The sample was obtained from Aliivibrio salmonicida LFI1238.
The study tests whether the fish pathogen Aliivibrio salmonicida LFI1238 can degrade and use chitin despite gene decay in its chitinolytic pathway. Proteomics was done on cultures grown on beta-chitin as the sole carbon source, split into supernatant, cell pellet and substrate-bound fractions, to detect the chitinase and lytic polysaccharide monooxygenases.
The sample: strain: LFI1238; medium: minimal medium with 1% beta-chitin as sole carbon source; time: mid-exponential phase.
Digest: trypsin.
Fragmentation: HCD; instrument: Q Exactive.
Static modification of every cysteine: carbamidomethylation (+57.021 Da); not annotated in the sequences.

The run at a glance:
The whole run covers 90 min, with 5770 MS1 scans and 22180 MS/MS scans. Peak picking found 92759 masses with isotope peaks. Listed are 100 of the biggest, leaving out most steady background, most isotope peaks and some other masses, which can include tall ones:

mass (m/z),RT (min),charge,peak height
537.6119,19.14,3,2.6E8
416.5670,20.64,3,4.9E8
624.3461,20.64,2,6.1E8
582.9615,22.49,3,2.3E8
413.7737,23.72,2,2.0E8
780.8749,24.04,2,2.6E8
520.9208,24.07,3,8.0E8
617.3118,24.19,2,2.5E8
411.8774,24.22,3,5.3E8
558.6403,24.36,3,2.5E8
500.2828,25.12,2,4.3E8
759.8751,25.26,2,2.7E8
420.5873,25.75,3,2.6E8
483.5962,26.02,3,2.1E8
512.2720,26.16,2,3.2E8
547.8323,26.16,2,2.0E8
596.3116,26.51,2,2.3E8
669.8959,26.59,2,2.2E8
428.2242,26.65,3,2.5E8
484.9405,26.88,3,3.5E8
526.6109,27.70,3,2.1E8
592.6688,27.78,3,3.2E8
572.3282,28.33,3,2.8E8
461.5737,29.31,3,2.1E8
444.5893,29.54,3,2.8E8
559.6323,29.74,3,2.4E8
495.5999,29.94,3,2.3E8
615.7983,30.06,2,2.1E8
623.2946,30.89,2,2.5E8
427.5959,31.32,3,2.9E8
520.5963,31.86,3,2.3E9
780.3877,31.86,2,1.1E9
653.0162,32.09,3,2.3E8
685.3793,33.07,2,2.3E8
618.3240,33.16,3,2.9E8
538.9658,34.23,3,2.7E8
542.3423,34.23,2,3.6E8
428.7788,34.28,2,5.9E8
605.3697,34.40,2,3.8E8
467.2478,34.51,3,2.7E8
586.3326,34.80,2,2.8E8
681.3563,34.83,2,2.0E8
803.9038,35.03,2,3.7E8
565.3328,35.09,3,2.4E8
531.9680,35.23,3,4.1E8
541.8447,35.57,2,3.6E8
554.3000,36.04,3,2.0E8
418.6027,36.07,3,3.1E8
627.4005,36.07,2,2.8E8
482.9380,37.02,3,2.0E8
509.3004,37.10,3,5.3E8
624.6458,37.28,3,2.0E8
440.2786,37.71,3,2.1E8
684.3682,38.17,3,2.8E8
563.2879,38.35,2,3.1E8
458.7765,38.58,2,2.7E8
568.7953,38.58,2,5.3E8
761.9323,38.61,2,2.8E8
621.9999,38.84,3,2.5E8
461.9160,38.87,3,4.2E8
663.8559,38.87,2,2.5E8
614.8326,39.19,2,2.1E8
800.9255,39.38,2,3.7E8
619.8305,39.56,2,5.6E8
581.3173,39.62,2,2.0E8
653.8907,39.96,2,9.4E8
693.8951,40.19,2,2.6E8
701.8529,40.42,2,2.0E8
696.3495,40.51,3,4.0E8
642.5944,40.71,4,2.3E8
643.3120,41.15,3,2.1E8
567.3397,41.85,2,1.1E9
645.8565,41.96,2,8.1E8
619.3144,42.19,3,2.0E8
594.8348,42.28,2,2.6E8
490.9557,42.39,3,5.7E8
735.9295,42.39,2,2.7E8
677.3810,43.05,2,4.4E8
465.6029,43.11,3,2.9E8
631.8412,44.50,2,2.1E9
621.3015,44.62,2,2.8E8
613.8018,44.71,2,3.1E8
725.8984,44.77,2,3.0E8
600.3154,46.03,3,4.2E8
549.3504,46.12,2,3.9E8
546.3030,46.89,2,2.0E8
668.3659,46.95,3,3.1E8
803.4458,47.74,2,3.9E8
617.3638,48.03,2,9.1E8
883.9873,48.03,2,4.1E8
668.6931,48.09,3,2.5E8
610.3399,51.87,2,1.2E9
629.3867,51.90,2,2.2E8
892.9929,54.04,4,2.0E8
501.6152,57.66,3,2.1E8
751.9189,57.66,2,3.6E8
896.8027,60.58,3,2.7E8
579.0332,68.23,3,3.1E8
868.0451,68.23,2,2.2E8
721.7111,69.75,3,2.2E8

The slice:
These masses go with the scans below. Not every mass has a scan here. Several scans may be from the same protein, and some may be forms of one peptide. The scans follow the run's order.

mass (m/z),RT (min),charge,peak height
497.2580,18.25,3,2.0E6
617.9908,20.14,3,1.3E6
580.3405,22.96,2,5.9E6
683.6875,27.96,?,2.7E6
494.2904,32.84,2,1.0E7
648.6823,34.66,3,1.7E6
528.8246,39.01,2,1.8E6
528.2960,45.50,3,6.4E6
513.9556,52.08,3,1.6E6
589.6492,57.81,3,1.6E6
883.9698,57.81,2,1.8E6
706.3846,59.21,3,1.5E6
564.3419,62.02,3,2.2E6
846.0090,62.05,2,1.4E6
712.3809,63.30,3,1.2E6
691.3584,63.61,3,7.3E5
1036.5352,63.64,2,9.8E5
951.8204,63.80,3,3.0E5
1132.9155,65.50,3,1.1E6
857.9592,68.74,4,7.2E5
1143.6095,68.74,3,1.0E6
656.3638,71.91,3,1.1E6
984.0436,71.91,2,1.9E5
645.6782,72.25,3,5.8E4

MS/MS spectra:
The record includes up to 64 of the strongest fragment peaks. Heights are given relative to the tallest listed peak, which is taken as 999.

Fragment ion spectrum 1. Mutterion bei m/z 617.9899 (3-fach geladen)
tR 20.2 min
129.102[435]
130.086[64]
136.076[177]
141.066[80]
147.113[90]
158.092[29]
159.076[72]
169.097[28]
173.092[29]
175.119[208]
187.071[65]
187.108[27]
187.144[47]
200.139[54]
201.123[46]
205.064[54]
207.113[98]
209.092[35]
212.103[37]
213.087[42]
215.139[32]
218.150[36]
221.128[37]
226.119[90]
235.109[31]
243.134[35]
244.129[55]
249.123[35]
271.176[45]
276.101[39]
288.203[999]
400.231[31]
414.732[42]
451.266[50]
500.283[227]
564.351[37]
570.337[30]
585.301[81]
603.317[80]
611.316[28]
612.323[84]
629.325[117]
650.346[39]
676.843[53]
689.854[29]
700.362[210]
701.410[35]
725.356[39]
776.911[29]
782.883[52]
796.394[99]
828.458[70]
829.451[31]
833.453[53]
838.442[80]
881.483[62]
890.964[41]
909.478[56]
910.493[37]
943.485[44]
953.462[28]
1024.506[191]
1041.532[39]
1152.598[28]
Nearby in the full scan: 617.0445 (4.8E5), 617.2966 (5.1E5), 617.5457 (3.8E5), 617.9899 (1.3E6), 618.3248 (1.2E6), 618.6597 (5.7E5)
What it could be:
* ADLERPNIDKAEPDLR (confident, 99%)
Protein: Ribosomal RNA large subunit methyltransferase K/L (rlmL, B6ELD3)
Peaks accounted for: y1-NH3 158.092; a2 159.076; y1 175.119; b2 187.071; internal KA 200.139; internal PN 212.103; internal PD 213.087; internal LE-CO 215.139; internal LE 243.134; internal DK 244.129; y2-NH3 271.176; y2 288.203; y7++ 414.732; y4 500.283; b5 585.301; b11-H2O++ 603.317; y5-H2O 611.316; b11++ 612.323; y5 629.325; b12++ 676.843; y6 700.362; y13++ 776.911; b14++ 782.883; b7 796.394; y7 828.458; y14++ 833.453; a8 881.483; y15++ 890.964; b8 909.478; y8 943.485; b9 1024.506; b10 1152.598

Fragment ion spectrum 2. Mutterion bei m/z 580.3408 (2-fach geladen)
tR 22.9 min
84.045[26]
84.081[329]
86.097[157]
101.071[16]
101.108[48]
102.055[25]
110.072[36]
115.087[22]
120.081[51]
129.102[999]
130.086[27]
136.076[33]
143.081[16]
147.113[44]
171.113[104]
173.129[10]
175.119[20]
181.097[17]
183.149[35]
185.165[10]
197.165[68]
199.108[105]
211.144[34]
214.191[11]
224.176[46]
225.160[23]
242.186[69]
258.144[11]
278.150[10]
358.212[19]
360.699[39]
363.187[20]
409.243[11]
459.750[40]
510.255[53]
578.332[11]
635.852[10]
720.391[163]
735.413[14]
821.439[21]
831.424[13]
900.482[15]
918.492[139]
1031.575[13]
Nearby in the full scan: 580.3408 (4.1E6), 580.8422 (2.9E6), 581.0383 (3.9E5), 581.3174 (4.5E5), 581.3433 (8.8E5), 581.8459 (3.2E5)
What it could be:
* KLPTPIFSEK (confident, 99%)
Protein: Putative exported protein (VSAL_I0032, B6ENY5)
Peaks accounted for: E-H2O immonium 84.045; K-NH3 immonium 84.081; L/I immonium 86.097; a1 101.108; E immonium 102.055; F immonium 120.081; y1-H2O 129.102; y1-NH3 130.086; y1 147.113; a2 214.191; b2-H2O 224.176; b2-NH3 225.160; b2 242.186; y2-H2O 258.144; internal PIF 358.212; y6++ 360.699; y3 363.187; internal LPTP 409.243; y8++ 459.750; y4 510.255; y6 720.391; y7 821.439; y8-H2O 900.482; y8 918.492; y9 1031.575

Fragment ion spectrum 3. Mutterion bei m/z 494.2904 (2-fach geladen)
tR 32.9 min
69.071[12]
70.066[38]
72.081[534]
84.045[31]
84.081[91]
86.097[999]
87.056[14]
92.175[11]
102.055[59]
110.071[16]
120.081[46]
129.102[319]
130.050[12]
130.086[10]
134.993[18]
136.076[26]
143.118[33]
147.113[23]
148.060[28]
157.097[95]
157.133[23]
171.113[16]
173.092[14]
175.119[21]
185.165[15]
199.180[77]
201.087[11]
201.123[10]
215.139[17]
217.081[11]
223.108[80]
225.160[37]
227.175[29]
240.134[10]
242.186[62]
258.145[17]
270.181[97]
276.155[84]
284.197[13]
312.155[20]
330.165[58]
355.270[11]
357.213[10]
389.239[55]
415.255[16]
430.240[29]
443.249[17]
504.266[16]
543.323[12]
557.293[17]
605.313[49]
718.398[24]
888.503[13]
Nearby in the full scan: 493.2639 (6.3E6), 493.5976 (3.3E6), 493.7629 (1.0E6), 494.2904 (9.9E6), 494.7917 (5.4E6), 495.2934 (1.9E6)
What it could be:
* VGLLTDLKE (confident, 99%)
Protein: Tol-Pal system protein TolR (tolR, B6EGK1)
Peaks accounted for: V immonium 72.081; E-H2O immonium 84.045; K-NH3 immonium 84.081; L/I immonium 86.097; E immonium 102.055; a2 129.102; y1-H2O 130.050; internal GL-CO 143.118; y1 148.060; b2 157.097; internal GL 171.113; internal LL-CO 199.180; internal LT 215.139; internal TD 217.081; internal LL 227.175; a3 242.186; y2-H2O 258.145; b3 270.181; y2 276.155; internal GLL 284.197; internal LTD-H2O 312.155; internal LTD 330.165; internal DLK 357.213; y3 389.239; internal LLTD 443.249; y4 504.266; y5 605.313; y6 718.398; y8 888.503

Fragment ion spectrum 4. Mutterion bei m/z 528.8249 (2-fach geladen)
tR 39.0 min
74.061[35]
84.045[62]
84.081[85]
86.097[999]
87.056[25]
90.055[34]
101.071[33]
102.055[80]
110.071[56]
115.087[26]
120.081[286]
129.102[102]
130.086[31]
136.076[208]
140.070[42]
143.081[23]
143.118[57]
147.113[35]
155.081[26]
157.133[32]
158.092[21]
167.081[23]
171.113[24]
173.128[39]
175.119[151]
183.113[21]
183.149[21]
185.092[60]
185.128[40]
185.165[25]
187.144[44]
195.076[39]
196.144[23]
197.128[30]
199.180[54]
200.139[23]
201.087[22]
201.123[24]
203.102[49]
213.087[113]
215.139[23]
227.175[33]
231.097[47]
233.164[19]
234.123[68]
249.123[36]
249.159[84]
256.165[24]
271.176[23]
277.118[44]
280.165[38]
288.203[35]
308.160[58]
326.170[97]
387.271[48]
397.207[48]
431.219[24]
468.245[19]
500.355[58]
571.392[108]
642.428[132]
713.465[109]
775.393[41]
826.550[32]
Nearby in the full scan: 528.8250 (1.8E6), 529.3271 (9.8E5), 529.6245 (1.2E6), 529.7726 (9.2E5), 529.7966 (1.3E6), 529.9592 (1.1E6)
What it could be:
* ETLAAALVLR (confident, 99%)
Protein: Ribosomal RNA large subunit methyltransferase K/L (rlmL, B6ELD3)
Peaks accounted for: T immonium 74.061; E-H2O immonium 84.045; L/I immonium 86.097; a1 102.055; internal AA-CO 115.087; internal AA 143.081; internal LA-CO 157.133; y1-NH3 158.092; y1 175.119; internal LA 185.128; internal TL-CO 187.144; internal TL-H2O 197.128; a2 203.102; b2-H2O 213.087; internal TL 215.139; b2 231.097; internal LAA 256.165; y2-NH3 271.176; y2 288.203; b3-H2O 326.170; y3 387.271; b4-H2O 397.207; b5-H2O 468.245; y4 500.355; y5 571.392; y6 642.428; y7 713.465; y8 826.550

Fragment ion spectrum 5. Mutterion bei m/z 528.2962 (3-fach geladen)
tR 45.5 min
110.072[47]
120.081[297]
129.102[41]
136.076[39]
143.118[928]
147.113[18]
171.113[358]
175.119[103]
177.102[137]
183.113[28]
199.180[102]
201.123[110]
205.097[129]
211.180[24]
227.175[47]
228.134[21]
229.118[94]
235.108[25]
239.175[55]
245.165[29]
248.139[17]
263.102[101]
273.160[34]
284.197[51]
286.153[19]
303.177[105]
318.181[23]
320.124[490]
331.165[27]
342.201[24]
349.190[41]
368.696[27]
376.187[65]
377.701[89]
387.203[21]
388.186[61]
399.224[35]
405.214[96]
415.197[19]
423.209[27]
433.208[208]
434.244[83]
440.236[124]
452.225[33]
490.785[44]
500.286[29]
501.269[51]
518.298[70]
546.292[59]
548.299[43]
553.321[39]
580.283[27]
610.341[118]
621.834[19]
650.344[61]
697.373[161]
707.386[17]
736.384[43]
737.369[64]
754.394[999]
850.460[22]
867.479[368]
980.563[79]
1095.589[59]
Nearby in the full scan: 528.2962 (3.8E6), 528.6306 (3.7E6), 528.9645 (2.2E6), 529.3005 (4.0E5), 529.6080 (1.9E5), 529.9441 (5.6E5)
What it could be:
* GILGFDLIGSGLHQR (confident, 99%)
Protein: Ribosomal RNA large subunit methyltransferase K/L (rlmL, B6ELD3)
Peaks accounted for: H immonium 110.072; F immonium 120.081; a2 143.118; b2 171.113; y1 175.119; internal GF-CO 177.102; internal IL-CO 199.180; internal DL-CO 201.123; internal GF 205.097; internal IL 227.175; internal DL 229.118; internal FD-CO 235.108; internal FD 263.102; b3 284.197; y2-NH3 286.153; y2 303.177; internal LGF 318.181; internal GFD 320.124; internal DLI 342.201; y6++ 349.190; y7-H2O++ 368.696; internal FDL 376.187; y7++ 377.701; internal DLIG 399.224; y3-NH3 423.209; internal LGFD 433.208; y8++ 434.244; y3 440.236; y9++ 490.785; y10++ 548.299; y4 553.321; y5 610.341; y11++ 621.834; y12++ 650.344; y6 697.373; y7-H2O 736.384; y7-NH3 737.369; y7 754.394; y8-NH3 850.460; y8 867.479; y9 980.563; y10 1095.589

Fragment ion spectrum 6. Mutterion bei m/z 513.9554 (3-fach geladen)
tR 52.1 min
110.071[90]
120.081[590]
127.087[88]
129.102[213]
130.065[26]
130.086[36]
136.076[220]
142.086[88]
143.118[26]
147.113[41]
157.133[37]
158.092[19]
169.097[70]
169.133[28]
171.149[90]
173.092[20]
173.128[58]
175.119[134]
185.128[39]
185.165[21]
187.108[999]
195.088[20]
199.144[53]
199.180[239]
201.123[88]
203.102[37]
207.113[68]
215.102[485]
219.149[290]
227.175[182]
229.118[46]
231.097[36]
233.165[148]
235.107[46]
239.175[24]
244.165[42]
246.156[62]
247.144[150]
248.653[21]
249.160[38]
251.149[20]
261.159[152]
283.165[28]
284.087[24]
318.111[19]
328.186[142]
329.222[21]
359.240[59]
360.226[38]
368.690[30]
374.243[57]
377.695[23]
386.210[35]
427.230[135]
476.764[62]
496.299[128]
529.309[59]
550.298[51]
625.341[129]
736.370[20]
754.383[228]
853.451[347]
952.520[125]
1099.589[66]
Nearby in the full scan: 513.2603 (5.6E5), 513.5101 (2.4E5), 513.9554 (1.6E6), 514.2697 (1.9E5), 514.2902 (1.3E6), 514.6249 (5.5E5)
What it could be:
* DVLLFVVEEHLAR (confident, 99%)
Protein: Nitrogen regulatory protein P-II (VSAL_II0166, B6EQE8)
Peaks accounted for: H immonium 110.071; F immonium 120.081; internal LA-CO 157.133; y1-NH3 158.092; internal VV-CO 171.149; y1 175.119; internal LA 185.128; a2 187.108; internal VV 199.144; internal LL-CO 199.180; internal VE-CO 201.123; b2 215.102; internal FV-CO 219.149; internal LL 227.175; internal VE 229.118; internal LF-CO 233.165; y2 246.156; internal FV 247.144; y4++ 248.653; internal HL 251.149; internal LF 261.159; b3 328.186; y3 359.240; internal LFV 360.226; y6-H2O++ 368.690; internal LLF 374.243; y6++ 377.695; y7++ 427.230; y8++ 476.764; y4 496.299; y9++ 550.298; y5 625.341; y6-H2O 736.370; y6 754.383; y7 853.451; y8 952.520; y9 1099.589

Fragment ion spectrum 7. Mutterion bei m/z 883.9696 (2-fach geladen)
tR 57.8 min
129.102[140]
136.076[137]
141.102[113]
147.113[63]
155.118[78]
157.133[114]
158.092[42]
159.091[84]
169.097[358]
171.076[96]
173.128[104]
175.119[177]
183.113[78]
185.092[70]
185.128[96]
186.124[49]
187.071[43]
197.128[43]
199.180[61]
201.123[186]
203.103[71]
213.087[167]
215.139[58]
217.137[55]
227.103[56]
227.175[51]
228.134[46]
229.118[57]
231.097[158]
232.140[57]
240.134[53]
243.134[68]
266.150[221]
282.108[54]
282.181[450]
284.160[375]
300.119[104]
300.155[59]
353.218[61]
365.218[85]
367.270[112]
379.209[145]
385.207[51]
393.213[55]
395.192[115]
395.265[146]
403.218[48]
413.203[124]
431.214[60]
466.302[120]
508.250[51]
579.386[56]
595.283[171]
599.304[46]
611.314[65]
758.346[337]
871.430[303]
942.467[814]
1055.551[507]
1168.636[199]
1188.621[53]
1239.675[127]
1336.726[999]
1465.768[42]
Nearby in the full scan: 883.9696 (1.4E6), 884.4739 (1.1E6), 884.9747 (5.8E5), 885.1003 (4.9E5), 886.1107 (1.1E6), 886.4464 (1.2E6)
What it could be:
* LSTEPALIALYSEFGR (confident, 99%)
Protein: Ribosomal RNA large subunit methyltransferase K/L (rlmL, B6ELD3)
Peaks accounted for: Y immonium 136.076; internal PA-CO 141.102; internal AL-CO 157.133; y1-NH3 158.092; internal PA 169.097; a2 173.128; y1 175.119; b2-H2O 183.113; internal AL 185.128; internal LI-CO 199.180; b2 201.123; internal TE-CO 203.103; internal TE-H2O 213.087; internal EP 227.103; internal LI 227.175; internal TE 231.097; y2 232.140; internal PAL 282.181; b3-H2O 284.160; y3 379.209; internal PALI 395.265; a4 403.218; b4-H2O 413.203; b4 431.214; internal PALIA 466.302; y4 508.250; internal PALIAL 579.386; y5 595.283; b6 599.304; y6 758.346; y7 871.430; y8 942.467; y9 1055.551; y10 1168.636; y11 1239.675; y12 1336.726; y13 1465.768

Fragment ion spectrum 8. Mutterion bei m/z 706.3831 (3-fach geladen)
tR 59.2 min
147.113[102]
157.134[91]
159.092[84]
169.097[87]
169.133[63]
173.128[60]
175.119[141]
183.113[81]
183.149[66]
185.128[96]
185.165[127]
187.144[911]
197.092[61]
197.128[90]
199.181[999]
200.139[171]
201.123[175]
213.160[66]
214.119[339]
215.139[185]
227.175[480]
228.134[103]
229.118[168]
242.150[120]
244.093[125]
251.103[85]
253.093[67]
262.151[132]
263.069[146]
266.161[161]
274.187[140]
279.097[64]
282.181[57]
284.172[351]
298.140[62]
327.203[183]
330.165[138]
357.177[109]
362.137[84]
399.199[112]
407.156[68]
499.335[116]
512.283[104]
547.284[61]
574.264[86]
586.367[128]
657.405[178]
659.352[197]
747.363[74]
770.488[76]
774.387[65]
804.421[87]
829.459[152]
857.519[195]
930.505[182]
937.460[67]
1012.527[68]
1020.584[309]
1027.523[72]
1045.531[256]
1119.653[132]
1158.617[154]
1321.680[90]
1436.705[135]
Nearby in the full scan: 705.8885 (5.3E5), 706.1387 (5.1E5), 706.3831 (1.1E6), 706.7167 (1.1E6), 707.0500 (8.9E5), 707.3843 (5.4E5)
What it could be:
* LIVNLQDYLDTGLFLDHK (confident, 99%)
Protein: Ribosomal RNA large subunit methyltransferase K/L (rlmL, B6ELD3)
Peaks accounted for: y1 147.113; a2 199.181; b2 227.175; y2-H2O 266.161; y2 284.172; internal IVN 327.203; internal LQD 357.177; y3 399.199; internal QDY 407.156; y4 512.283; y5 659.352; y7 829.459; y8 930.505; y9-H2O 1027.523; y9 1045.531; y10 1158.617; y11 1321.680; y12 1436.705
Probable co-eluting peptide: TIDLIKEDLGQIDM(+15.99)VVYSLASPVRK (4+, m/z 705.64): b2 215.139; b3 330.165; y4 499.335; y5 586.367; y6 657.405; y7 770.488; y8 857.519; y9 1020.584; y10 1119.653

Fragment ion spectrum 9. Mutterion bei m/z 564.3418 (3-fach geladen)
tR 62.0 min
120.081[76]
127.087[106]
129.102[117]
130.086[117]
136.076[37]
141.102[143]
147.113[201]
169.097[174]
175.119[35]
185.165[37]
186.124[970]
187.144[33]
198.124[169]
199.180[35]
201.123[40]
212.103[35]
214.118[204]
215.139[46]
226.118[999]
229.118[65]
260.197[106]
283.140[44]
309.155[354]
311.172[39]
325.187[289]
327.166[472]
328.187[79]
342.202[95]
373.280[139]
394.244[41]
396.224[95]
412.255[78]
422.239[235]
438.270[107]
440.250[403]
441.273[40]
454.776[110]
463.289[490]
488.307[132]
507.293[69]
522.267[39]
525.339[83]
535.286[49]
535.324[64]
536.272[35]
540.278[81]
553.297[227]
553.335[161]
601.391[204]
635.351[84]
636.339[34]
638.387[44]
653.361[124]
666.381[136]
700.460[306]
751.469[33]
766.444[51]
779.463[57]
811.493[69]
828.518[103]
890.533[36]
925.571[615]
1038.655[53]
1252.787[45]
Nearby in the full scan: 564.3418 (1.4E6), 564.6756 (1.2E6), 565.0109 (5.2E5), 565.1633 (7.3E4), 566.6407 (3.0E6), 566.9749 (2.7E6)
What it could be:
* NVPQTLIPQVIDLLK (confident, 99%)
Protein: Hydrolase (VSAL_I2932, B6EGQ1)
Peaks accounted for: y1-H2O 129.102; y1-NH3 130.086; y1 147.113; a2 186.124; y3++ 187.144; internal PQ-CO 198.124; internal ID-CO 201.123; b2 214.118; internal TL 215.139; internal PQ 226.118; internal ID 229.118; y2 260.197; internal PQT-H2O 309.155; b3 311.172; internal VPQ 325.187; internal PQT 327.166; internal VID 328.187; internal IDL 342.202; y3 373.280; internal IPQV 438.270; internal PQTL 440.250; internal VIDL 441.273; y8-NH3++ 454.776; y8++ 463.289; y4 488.307; b5-H2O 522.267; b5 540.278; internal PQVID 553.297; internal PQTLI 553.335; y5 601.391; b6-H2O 635.351; b6-NH3 636.339; b6 653.361; internal PQVIDL 666.381; y6 700.460; b7 766.444; y7-NH3 811.493; y7 828.518; y8 925.571; y9 1038.655; y11 1252.787

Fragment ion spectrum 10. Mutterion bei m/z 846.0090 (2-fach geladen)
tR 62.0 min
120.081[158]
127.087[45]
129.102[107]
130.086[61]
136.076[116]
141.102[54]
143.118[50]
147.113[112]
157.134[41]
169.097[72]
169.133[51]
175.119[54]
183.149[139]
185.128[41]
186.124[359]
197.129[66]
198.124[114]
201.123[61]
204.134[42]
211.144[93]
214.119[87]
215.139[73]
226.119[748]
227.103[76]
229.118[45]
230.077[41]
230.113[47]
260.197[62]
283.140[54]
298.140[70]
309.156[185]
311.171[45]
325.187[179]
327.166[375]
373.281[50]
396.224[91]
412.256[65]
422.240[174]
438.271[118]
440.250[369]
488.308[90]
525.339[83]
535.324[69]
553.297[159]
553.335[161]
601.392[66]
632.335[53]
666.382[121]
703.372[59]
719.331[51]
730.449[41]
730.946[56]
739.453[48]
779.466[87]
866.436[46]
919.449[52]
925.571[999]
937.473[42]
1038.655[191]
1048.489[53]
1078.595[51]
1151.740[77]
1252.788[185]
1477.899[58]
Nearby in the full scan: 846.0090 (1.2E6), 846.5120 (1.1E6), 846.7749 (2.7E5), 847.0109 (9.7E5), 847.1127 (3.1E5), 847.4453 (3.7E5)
Same neutral mass as scan 9, at another charge and at about the same time. The peaks in common include that scan's y1, y2, y3, y4, y5, y8, y9 and y11.
What it could be:
* NVPQTLIPQVIDLLK (confident, 99%)
Protein: Hydrolase (VSAL_I2932, B6EGQ1)
Peaks accounted for: y1-H2O 129.102; y1-NH3 130.086; y1 147.113; a2 186.124; b2 214.119; y2 260.197; internal PQT-H2O 309.156; b3 311.171; internal VPQ 325.187; internal PQT 327.166; y3 373.281; internal IPQV 438.271; internal PQTL 440.250; y4 488.308; internal PQVID 553.297; internal PQTLI 553.335; y5 601.392; internal PQVIDL 666.382; y13-H2O++ 730.449; y13-NH3++ 730.946; y13++ 739.453; y8 925.571; y9 1038.655; y10 1151.740; y11 1252.788; y13 1477.899
Probable co-eluting peptide: KYFNLEGLLPEAIESIEEQTGR (3+, m/z 846.10): y1 175.119; y6 719.331; y8 919.449; y9 1048.489; b9 1078.595

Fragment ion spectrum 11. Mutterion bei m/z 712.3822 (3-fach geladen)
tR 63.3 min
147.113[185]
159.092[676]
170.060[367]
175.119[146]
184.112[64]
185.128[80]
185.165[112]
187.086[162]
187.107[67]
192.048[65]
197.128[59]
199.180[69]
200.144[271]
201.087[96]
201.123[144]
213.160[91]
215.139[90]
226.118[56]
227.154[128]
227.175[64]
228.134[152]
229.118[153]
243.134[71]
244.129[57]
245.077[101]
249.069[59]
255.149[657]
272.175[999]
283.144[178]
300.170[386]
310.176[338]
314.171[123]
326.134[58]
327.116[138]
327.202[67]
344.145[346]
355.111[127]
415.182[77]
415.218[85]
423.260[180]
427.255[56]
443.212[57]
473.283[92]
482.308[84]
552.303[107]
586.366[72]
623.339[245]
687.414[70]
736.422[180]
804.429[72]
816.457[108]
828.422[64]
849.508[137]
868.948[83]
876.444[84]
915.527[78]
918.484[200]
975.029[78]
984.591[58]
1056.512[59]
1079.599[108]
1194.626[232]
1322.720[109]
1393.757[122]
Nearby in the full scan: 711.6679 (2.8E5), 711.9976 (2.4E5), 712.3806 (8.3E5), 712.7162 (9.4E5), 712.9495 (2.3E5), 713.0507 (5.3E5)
What it could be:
* WLVEDVAKDTELLAELYK (confident, 99%)
Protein: UPF0231 protein VSAL_I2591 (VSAL_I2591, B6EL23)
Peaks accounted for: y1 147.113; W immonium 159.092; internal LA 185.128; internal LV-CO 185.165; internal LL-CO 199.180; internal AE 201.087; internal VE-CO 201.123; internal LV 213.160; internal EL-CO 215.139; internal LL 227.175; internal VE 229.118; internal EL 243.134; internal KD 244.129; internal ED 245.077; a2 272.175; b2 300.170; y2 310.176; internal LAE 314.171; internal VED-H2O 326.134; internal VED 344.145; internal EDVA 415.182; y3 423.260; internal ELLA 427.255; internal VEDV 443.212; y4 552.303; y5 623.339; y6 736.422; y14++ 804.429; y7 849.508; y15++ 868.948; y16++ 918.484; y17++ 975.029; y9 1079.599; y10 1194.626; y11 1322.720; y12 1393.757

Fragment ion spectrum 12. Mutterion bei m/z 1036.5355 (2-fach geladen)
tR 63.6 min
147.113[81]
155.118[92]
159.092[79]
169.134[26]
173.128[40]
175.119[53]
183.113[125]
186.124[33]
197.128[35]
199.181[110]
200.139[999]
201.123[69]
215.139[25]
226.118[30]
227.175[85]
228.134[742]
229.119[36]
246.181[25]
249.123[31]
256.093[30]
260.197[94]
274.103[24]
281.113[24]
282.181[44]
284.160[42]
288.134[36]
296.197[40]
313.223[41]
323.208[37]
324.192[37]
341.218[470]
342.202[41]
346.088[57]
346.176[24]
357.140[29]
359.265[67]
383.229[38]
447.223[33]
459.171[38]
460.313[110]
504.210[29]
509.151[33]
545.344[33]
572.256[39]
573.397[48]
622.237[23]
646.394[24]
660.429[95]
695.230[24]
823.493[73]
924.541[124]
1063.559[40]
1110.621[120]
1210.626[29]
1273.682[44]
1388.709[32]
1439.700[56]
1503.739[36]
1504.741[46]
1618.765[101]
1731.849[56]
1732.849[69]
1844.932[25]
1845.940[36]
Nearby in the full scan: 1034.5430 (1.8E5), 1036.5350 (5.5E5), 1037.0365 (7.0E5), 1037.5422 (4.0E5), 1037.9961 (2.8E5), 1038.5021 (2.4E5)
What it could be:
* NILLDDDYWTYSLTVIK (confident, 99%)
Protein: Putative exported protein (VSAL_I0032, B6ENY5)
Peaks accounted for: y1 147.113; W immonium 159.092; internal SL-CO 173.128; internal SL-H2O 183.113; internal LT-H2O 197.128; internal IL-CO 199.181; a2 200.139; internal SL 201.123; internal LT 215.139; internal IL 227.175; b2 228.134; internal LD 229.119; y2 260.197; internal WT 288.134; a3 313.223; b3-H2O 323.208; b3-NH3 324.192; b3 341.218; internal LLD 342.202; internal DDD 346.088; y3 359.265; internal LDDD 459.171; y4 460.313; internal DDDY 509.151; y5 573.397; y6 660.429; y7 823.493; y8 924.541; y9 1110.621; y10 1273.682; y11 1388.709; y12 1503.739; y12 iso1 1504.741; y13 1618.765; y14 1731.849; y14 iso1 1732.849; y15 1844.932; y15 iso1 1845.940

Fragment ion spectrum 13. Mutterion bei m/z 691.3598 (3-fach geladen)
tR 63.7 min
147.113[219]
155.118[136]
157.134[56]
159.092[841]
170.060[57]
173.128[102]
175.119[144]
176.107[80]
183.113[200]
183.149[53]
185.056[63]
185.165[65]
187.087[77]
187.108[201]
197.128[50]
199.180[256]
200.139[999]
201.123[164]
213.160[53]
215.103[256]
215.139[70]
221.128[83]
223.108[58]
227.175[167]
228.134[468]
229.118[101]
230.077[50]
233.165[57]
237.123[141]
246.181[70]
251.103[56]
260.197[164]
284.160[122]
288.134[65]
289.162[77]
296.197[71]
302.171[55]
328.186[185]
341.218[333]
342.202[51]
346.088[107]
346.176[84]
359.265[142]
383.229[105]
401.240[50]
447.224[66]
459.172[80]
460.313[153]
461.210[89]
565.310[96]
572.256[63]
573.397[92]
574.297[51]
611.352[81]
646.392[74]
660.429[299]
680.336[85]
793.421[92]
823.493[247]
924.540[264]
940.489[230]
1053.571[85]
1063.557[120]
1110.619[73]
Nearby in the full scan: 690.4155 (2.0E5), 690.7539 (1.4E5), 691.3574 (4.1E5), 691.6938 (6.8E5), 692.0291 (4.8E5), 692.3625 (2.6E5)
The same neutral mass as scan 12, in a different charge state and at about the same time. The peaks in common include scan 12's y2, y3, y4, y5, y6, y7, y8 and y9.
What it could be:
* NILLDDDYWTYSLTVIK (confident, 99%)
Protein: Putative exported protein (VSAL_I0032, B6ENY5)
Peaks accounted for: y1 147.113; W immonium 159.092; internal SL-CO 173.128; internal SL-H2O 183.113; internal VI-CO 185.165; internal LT-H2O 197.128; internal IL-CO 199.180; a2 200.139; internal SL 201.123; internal VI 213.160; internal LT 215.139; internal YS-CO 223.108; internal IL 227.175; b2 228.134; internal LD 229.118; internal YS 251.103; y2 260.197; internal SLT-H2O 284.160; internal WT 288.134; internal SLT 302.171; b3 341.218; internal LLD 342.202; internal DDD 346.088; y3 359.265; internal SLTV 401.240; internal LDDD 459.172; y4 460.313; y5 573.397; y6 660.429; y7 823.493; y8 924.540; y9 1110.619

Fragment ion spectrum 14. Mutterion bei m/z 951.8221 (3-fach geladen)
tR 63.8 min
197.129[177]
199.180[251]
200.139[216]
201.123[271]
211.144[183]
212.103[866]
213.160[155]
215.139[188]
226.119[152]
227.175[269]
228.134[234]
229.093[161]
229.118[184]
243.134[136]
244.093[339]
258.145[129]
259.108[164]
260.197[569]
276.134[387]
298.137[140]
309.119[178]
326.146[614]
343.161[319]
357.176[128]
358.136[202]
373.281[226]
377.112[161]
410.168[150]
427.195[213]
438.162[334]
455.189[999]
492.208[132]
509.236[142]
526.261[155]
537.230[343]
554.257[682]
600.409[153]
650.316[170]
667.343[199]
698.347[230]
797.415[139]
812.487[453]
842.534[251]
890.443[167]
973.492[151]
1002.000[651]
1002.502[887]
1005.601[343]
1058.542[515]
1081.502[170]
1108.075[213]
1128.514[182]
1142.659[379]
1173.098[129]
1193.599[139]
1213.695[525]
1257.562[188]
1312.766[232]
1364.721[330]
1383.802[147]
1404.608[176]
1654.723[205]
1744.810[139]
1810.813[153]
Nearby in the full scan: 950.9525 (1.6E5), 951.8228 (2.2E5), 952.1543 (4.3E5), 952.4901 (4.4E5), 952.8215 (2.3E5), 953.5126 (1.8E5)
What it could be:
* ALPNNEVIGSCADEAVAHYLENLLLK (confident, 99%)
Protein: Hydrolase (VSAL_I2932, B6EGQ1)
Peaks accounted for: internal IGS 258.145; y2 260.197; internal PNN 326.146; internal NEV 343.161; internal LEN 357.176; internal NNE 358.136; y3 373.281; internal PNNE 455.189; internal PNNEV 554.257; y5 600.409; internal PNNEVI 667.343; y7 842.534; y24+++ 890.443; y17++ 973.492; y18++ 1002.000; y18++ iso1 1002.502; y8 1005.601; y19++ 1058.542; y20++ 1108.075; y9 1142.659; y10 1213.695; y11 1312.766; y12 1383.802

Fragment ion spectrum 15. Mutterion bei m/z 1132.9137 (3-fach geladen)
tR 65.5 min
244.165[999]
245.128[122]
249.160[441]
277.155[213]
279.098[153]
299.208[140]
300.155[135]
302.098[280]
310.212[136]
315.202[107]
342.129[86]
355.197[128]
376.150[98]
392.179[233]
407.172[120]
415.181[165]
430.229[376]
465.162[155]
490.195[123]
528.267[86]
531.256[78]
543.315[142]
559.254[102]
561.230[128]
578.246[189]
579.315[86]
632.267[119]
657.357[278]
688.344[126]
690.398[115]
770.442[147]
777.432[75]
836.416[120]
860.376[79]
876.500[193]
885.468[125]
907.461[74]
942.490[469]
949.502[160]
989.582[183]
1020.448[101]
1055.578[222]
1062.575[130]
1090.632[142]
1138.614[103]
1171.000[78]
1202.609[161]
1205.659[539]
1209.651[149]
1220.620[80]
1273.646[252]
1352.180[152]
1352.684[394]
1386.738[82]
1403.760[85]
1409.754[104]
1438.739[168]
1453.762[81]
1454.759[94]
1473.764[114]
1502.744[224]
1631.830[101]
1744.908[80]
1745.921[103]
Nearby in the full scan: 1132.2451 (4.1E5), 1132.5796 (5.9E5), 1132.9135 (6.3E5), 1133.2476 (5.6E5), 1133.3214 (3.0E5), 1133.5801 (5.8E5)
What it could be:
* LYDADLPDYNAAIDVYKDYIIIQEYTAPK via the M+3 peak (likely, 80%)
* LYDADLPDYN(+0.98)AAIDVYKDYIIIQEYTAPK via the M+2 peak (unlikely, 10%)
The 1 Da shift has two readings: isotope or deamidation.
Protein: Ribosomal RNA large subunit methyltransferase K/L (rlmL, B6ELD3)
Peaks accounted for (top candidate): y2 244.165; a2 249.160; b2 277.155; internal ADL 300.155; internal DAD 302.098; y3 315.202; internal PDY 376.150; b3 392.179; internal DADL 415.181; internal YDAD 465.162; internal PDYN 490.195; internal PDYNA 561.230; b5 578.246; y5 579.315; internal PDYNAA 632.267; y7 836.416; y8 949.502; y9 1062.575; y23++ 1352.180; y23++ iso1 1352.684; y12 1453.762; y12 iso1 1454.759; y14 1744.908; y14 iso1 1745.921

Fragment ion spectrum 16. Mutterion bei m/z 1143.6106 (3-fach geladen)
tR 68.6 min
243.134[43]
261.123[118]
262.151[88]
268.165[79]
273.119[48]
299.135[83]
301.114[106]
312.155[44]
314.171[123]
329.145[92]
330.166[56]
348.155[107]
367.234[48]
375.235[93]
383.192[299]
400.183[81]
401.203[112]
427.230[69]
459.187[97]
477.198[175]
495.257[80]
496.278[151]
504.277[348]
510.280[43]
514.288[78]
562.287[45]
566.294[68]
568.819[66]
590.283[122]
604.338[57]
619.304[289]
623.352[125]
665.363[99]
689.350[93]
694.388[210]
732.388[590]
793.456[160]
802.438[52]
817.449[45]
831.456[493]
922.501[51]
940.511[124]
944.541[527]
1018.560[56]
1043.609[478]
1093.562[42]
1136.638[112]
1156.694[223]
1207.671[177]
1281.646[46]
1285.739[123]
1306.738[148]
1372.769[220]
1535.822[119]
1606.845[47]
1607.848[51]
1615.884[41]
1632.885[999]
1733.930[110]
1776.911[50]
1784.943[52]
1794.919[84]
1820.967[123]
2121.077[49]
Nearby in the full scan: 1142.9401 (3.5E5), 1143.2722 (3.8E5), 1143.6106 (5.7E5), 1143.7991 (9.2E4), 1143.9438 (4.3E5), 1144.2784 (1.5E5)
What it could be:
* AELSIKPNSPVAVGGDASTPYSEIVLVLDELSR via the M+2 peak (confident, 99%)
Protein: Tol-Pal system protein TolR (tolR, B6EGK1)
Peaks accounted for: internal EL 243.134; internal PY 261.123; y2 262.151; internal PVA 268.165; internal PNS 299.135; internal GGDA 301.114; internal ELS-H2O 312.155; b3 314.171; internal VGGD 329.145; internal ELS 330.166; internal PYS 348.155; internal PVAV 367.234; y3 375.235; b4-H2O 383.192; b4 401.203; internal KPNS 427.230; internal PYSE 477.198; internal PNSPV 495.257; b5-H2O 496.278; y4 504.277; b10-H2O++ 510.280; b5 514.288; internal PNSPVA 566.294; b11++ 568.819; internal PYSEI 590.283; b12++ 604.338; y5 619.304; internal PYSEIV 689.350; y6 732.388; y7 831.456; b9-H2O 922.501; b9 940.511; y8 944.541; y9 1043.609; b11 1136.638; y10 1156.694; b12 1207.671; y11 1285.739; b13 1306.738; y12 1372.769; b17 1606.845; b17 iso1 1607.848; y14 1632.885; y15 1733.930; b19-H2O 1776.911; b19 1794.919; y16 1820.967; y20 2121.077

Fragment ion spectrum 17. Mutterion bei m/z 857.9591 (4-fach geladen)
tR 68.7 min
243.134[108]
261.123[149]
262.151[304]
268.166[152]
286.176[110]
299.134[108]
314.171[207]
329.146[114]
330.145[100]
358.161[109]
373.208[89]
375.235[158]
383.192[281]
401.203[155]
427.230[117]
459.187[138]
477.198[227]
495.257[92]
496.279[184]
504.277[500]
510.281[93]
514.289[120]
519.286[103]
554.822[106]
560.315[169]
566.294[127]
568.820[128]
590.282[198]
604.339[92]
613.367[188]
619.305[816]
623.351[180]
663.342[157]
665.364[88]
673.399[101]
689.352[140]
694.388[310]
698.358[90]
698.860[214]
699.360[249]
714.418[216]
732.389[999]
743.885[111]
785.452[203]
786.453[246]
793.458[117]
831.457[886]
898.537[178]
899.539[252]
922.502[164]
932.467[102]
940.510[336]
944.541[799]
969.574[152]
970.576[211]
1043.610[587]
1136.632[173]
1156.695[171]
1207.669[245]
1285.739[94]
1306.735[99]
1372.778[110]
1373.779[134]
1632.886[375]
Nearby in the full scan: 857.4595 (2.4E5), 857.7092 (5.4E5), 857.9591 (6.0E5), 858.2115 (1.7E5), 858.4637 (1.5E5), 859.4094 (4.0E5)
What it could be:
* AELSIKPNSPVAVGGDASTPYSEIVLVLDELSR via the M+2 peak (confident, 99%)
Protein: Tol-Pal system protein TolR (tolR, B6EGK1)
Peaks accounted for: internal EL 243.134; internal PY 261.123; y2 262.151; internal PVA 268.166; a3 286.176; internal PNS 299.134; b3 314.171; internal VGGD 329.146; internal LDE 358.161; a4 373.208; y3 375.235; b4-H2O 383.192; b4 401.203; internal KPNS 427.230; internal PYSE 477.198; internal PNSPV 495.257; b5-H2O 496.279; y4 504.277; b10-H2O++ 510.281; b5 514.289; b10++ 519.286; internal PNSPVA 566.294; b11++ 568.820; internal PYSEI 590.282; b12++ 604.339; y5 619.305; internal PYSEIV 689.352; y6 732.389; y7 831.457; b9-H2O 922.502; b9 940.510; y8 944.541; y9 1043.610; b11 1136.632; y10 1156.695; b12 1207.669; y11 1285.739; b13 1306.735; y12 1372.778; y12 iso1 1373.779; y14 1632.886

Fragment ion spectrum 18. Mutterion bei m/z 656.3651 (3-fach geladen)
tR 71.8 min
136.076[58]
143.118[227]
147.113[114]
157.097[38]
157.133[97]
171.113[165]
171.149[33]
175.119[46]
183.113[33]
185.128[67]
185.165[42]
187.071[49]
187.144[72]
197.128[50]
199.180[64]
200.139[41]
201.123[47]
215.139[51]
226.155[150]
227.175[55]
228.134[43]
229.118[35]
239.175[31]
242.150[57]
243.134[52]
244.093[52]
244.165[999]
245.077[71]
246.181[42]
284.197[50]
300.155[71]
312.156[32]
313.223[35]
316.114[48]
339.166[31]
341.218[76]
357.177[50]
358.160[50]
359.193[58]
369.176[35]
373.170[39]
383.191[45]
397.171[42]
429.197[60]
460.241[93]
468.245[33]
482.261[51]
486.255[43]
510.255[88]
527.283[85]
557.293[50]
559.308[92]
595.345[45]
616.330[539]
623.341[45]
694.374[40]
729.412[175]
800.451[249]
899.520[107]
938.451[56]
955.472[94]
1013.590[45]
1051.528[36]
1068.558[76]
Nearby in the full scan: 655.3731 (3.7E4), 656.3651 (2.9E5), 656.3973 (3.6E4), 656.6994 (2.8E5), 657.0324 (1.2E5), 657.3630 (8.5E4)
What it could be:
* GLENLLADELVALGVTDPK (confident, 99%)
Protein: Ribosomal RNA large subunit methyltransferase K/L (rlmL, B6ELD3)
Peaks accounted for: a2 143.118; y1 147.113; internal GV 157.097; internal LA-CO 157.133; b2 171.113; internal VT-H2O 183.113; internal LA 185.128; internal AD 187.071; internal LL-CO 199.180; internal NL-CO 200.139; internal VT 201.123; internal LE-CO 215.139; y2-H2O 226.155; internal LL 227.175; internal NL 228.134; internal ALG 242.150; internal LE 243.134; internal EN 244.093; y2 244.165; internal DE 245.077; internal LVA 284.197; b3 300.155; internal ADE 316.114; internal LEN-H2O 339.166; internal NLL 341.218; internal LEN 357.177; internal DEL 358.160; y3 359.193; internal GVTD 373.170; b4-NH3 397.171; internal LADE 429.197; y4 460.241; b5-NH3 510.255; b5 527.283; y5 559.308; y6 616.330; b6-NH3 623.341; b7-NH3 694.374; y7 729.412; y8 800.451; y9 899.520; b9-NH3 938.451; b9 955.472; b10-NH3 1051.528; b10 1068.558

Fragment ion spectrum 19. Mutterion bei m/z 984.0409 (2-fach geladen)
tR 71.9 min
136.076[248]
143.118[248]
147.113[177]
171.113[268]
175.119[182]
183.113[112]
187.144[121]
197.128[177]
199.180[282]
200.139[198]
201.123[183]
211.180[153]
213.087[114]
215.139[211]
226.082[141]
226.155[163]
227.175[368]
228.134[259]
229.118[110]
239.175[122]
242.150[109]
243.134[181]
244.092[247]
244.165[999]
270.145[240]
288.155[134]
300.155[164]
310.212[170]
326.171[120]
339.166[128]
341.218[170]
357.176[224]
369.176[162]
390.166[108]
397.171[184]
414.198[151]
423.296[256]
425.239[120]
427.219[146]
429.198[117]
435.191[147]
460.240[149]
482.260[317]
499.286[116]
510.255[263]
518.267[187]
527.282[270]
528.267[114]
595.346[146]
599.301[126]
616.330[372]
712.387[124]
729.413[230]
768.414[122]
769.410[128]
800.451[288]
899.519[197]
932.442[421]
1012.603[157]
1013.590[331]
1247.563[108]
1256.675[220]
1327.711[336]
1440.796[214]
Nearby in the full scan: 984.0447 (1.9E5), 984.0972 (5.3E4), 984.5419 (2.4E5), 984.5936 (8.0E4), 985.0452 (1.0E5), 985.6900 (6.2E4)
The same neutral mass as scan 18, in a different charge state and at about the same time. The peaks in common include scan 18's b5, y1, y2, y4, y6, y7, y8 and y9.
What it could be:
* GLENLLADELVALGVTDPK (confident, 99%)
Protein: Ribosomal RNA large subunit methyltransferase K/L (rlmL, B6ELD3)
Peaks accounted for: a2 143.118; y1 147.113; b2 171.113; y2-H2O 226.155; internal ALG 242.150; y2 244.165; b3 300.155; internal LEN-H2O 339.166; internal NLL 341.218; internal LEN 357.176; b4-NH3 397.171; b4 414.198; internal LADE 429.198; y4 460.240; a5 499.286; b5-NH3 510.255; b5 527.282; y6-NH3 599.301; y6 616.330; y7-NH3 712.387; y7 729.413; y8 800.451; y9 899.519; y10 1012.603; y12 1256.675; y13 1327.711; y14 1440.796

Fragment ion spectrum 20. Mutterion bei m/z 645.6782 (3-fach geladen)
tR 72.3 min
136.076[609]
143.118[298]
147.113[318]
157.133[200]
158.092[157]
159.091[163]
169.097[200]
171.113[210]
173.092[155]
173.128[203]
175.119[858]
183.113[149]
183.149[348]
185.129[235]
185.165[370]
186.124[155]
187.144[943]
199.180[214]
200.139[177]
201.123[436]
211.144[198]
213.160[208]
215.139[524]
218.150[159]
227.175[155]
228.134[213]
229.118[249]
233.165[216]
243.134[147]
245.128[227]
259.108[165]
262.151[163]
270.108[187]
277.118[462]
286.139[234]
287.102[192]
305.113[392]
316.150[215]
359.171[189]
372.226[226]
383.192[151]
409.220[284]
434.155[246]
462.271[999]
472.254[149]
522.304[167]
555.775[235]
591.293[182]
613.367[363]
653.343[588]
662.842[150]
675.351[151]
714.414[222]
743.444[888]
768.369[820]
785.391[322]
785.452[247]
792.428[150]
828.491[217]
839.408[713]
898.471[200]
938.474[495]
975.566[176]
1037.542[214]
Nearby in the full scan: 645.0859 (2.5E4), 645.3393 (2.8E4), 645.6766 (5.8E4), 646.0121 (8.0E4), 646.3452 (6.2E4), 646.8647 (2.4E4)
What it could be:
* NPFINAGAIVVADMLFSR (confident, 99%)
Protein: Glutaminase (glsA, B6EMU2)
Peaks accounted for: y1-NH3 158.092; y1 175.119; y2 262.151; internal VAD 286.139; b3 359.171; y3 409.220; b4 472.254; y4 522.304; y5 653.343; y6 768.369; b8 785.391; y7 839.408; b9 898.471; y8 938.474; y9 1037.542

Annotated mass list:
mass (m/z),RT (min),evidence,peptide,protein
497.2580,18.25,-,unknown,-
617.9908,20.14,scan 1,ADLERPNIDKAEPDLR,rlmL
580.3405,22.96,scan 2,KLPTPIFSEK,Putative exported protein (B6ENY5)
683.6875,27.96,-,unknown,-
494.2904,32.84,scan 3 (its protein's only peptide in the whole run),VGLLTDLKE,tolR (rests on one peptide)
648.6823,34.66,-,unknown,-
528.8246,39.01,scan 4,ETLAAALVLR,rlmL
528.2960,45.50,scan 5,GILGFDLIGSGLHQR,rlmL
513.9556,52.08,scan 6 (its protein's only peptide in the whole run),DVLLFVVEEHLAR,Nitrogen regulatory protein P-II (B6EQE8) (rests on one peptide)
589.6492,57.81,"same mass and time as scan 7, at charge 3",LSTEPALIALYSEFGR,rlmL
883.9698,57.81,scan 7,LSTEPALIALYSEFGR,rlmL
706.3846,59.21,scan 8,LIVNLQDYLDTGLFLDHK,rlmL
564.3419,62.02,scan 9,NVPQTLIPQVIDLLK,Hydrolase (B6EGQ1)
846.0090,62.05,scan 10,NVPQTLIPQVIDLLK,Hydrolase (B6EGQ1)
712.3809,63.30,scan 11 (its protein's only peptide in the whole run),WLVEDVAKDTELLAELYK,VSAL_I2591 (rests on one peptide)
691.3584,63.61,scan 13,NILLDDDYWTYSLTVIK,Putative exported protein (B6ENY5)
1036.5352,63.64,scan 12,NILLDDDYWTYSLTVIK,Putative exported protein (B6ENY5)
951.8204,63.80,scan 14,ALPNNEVIGSCADEAVAHYLENLLLK,Hydrolase (B6EGQ1)
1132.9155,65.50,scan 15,LYDADLPDYNAAIDVYKDYIIIQEYTAPK via the M+3 peak (uncertain),rlmL
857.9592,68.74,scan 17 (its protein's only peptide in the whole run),AELSIKPNSPVAVGGDASTPYSEIVLVLDELSR via the M+2 peak,tolR (rests on one peptide)
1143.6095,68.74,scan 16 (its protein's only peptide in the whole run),AELSIKPNSPVAVGGDASTPYSEIVLVLDELSR via the M+2 peak,tolR (rests on one peptide)
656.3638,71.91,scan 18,GLENLLADELVALGVTDPK,rlmL
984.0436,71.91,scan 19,GLENLLADELVALGVTDPK,rlmL
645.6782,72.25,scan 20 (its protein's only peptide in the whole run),NPFINAGAIVVADMLFSR,glsA (rests on one peptide)

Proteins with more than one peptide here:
- Scans 1, 4, 5, 7, 8, 15, 18 and 19: 7 peptides of Ribosomal RNA large subunit methyltransferase K/L (rlmL, B6ELD3). These scans cover residues 11-29, 123-138, 148-162, 175-184, 315-330, 421-449 and 511-528 of its 705 residues.
- Scans 2, 12 and 13: 2 peptides of Putative exported protein (VSAL_I0032, B6ENY5). These scans cover residues 53-79 of its 129 residues.
- Scans 3, 16 and 17: 2 peptides of Tol-Pal system protein TolR (tolR, B6EGK1). These scans cover residues 102-134 and 140-148 of its 148 residues.
- Scans 9, 10 and 14: 2 peptides of Hydrolase (VSAL_I2932, B6EGQ1). These scans cover residues 82-96 and 240-265 of its 265 residues.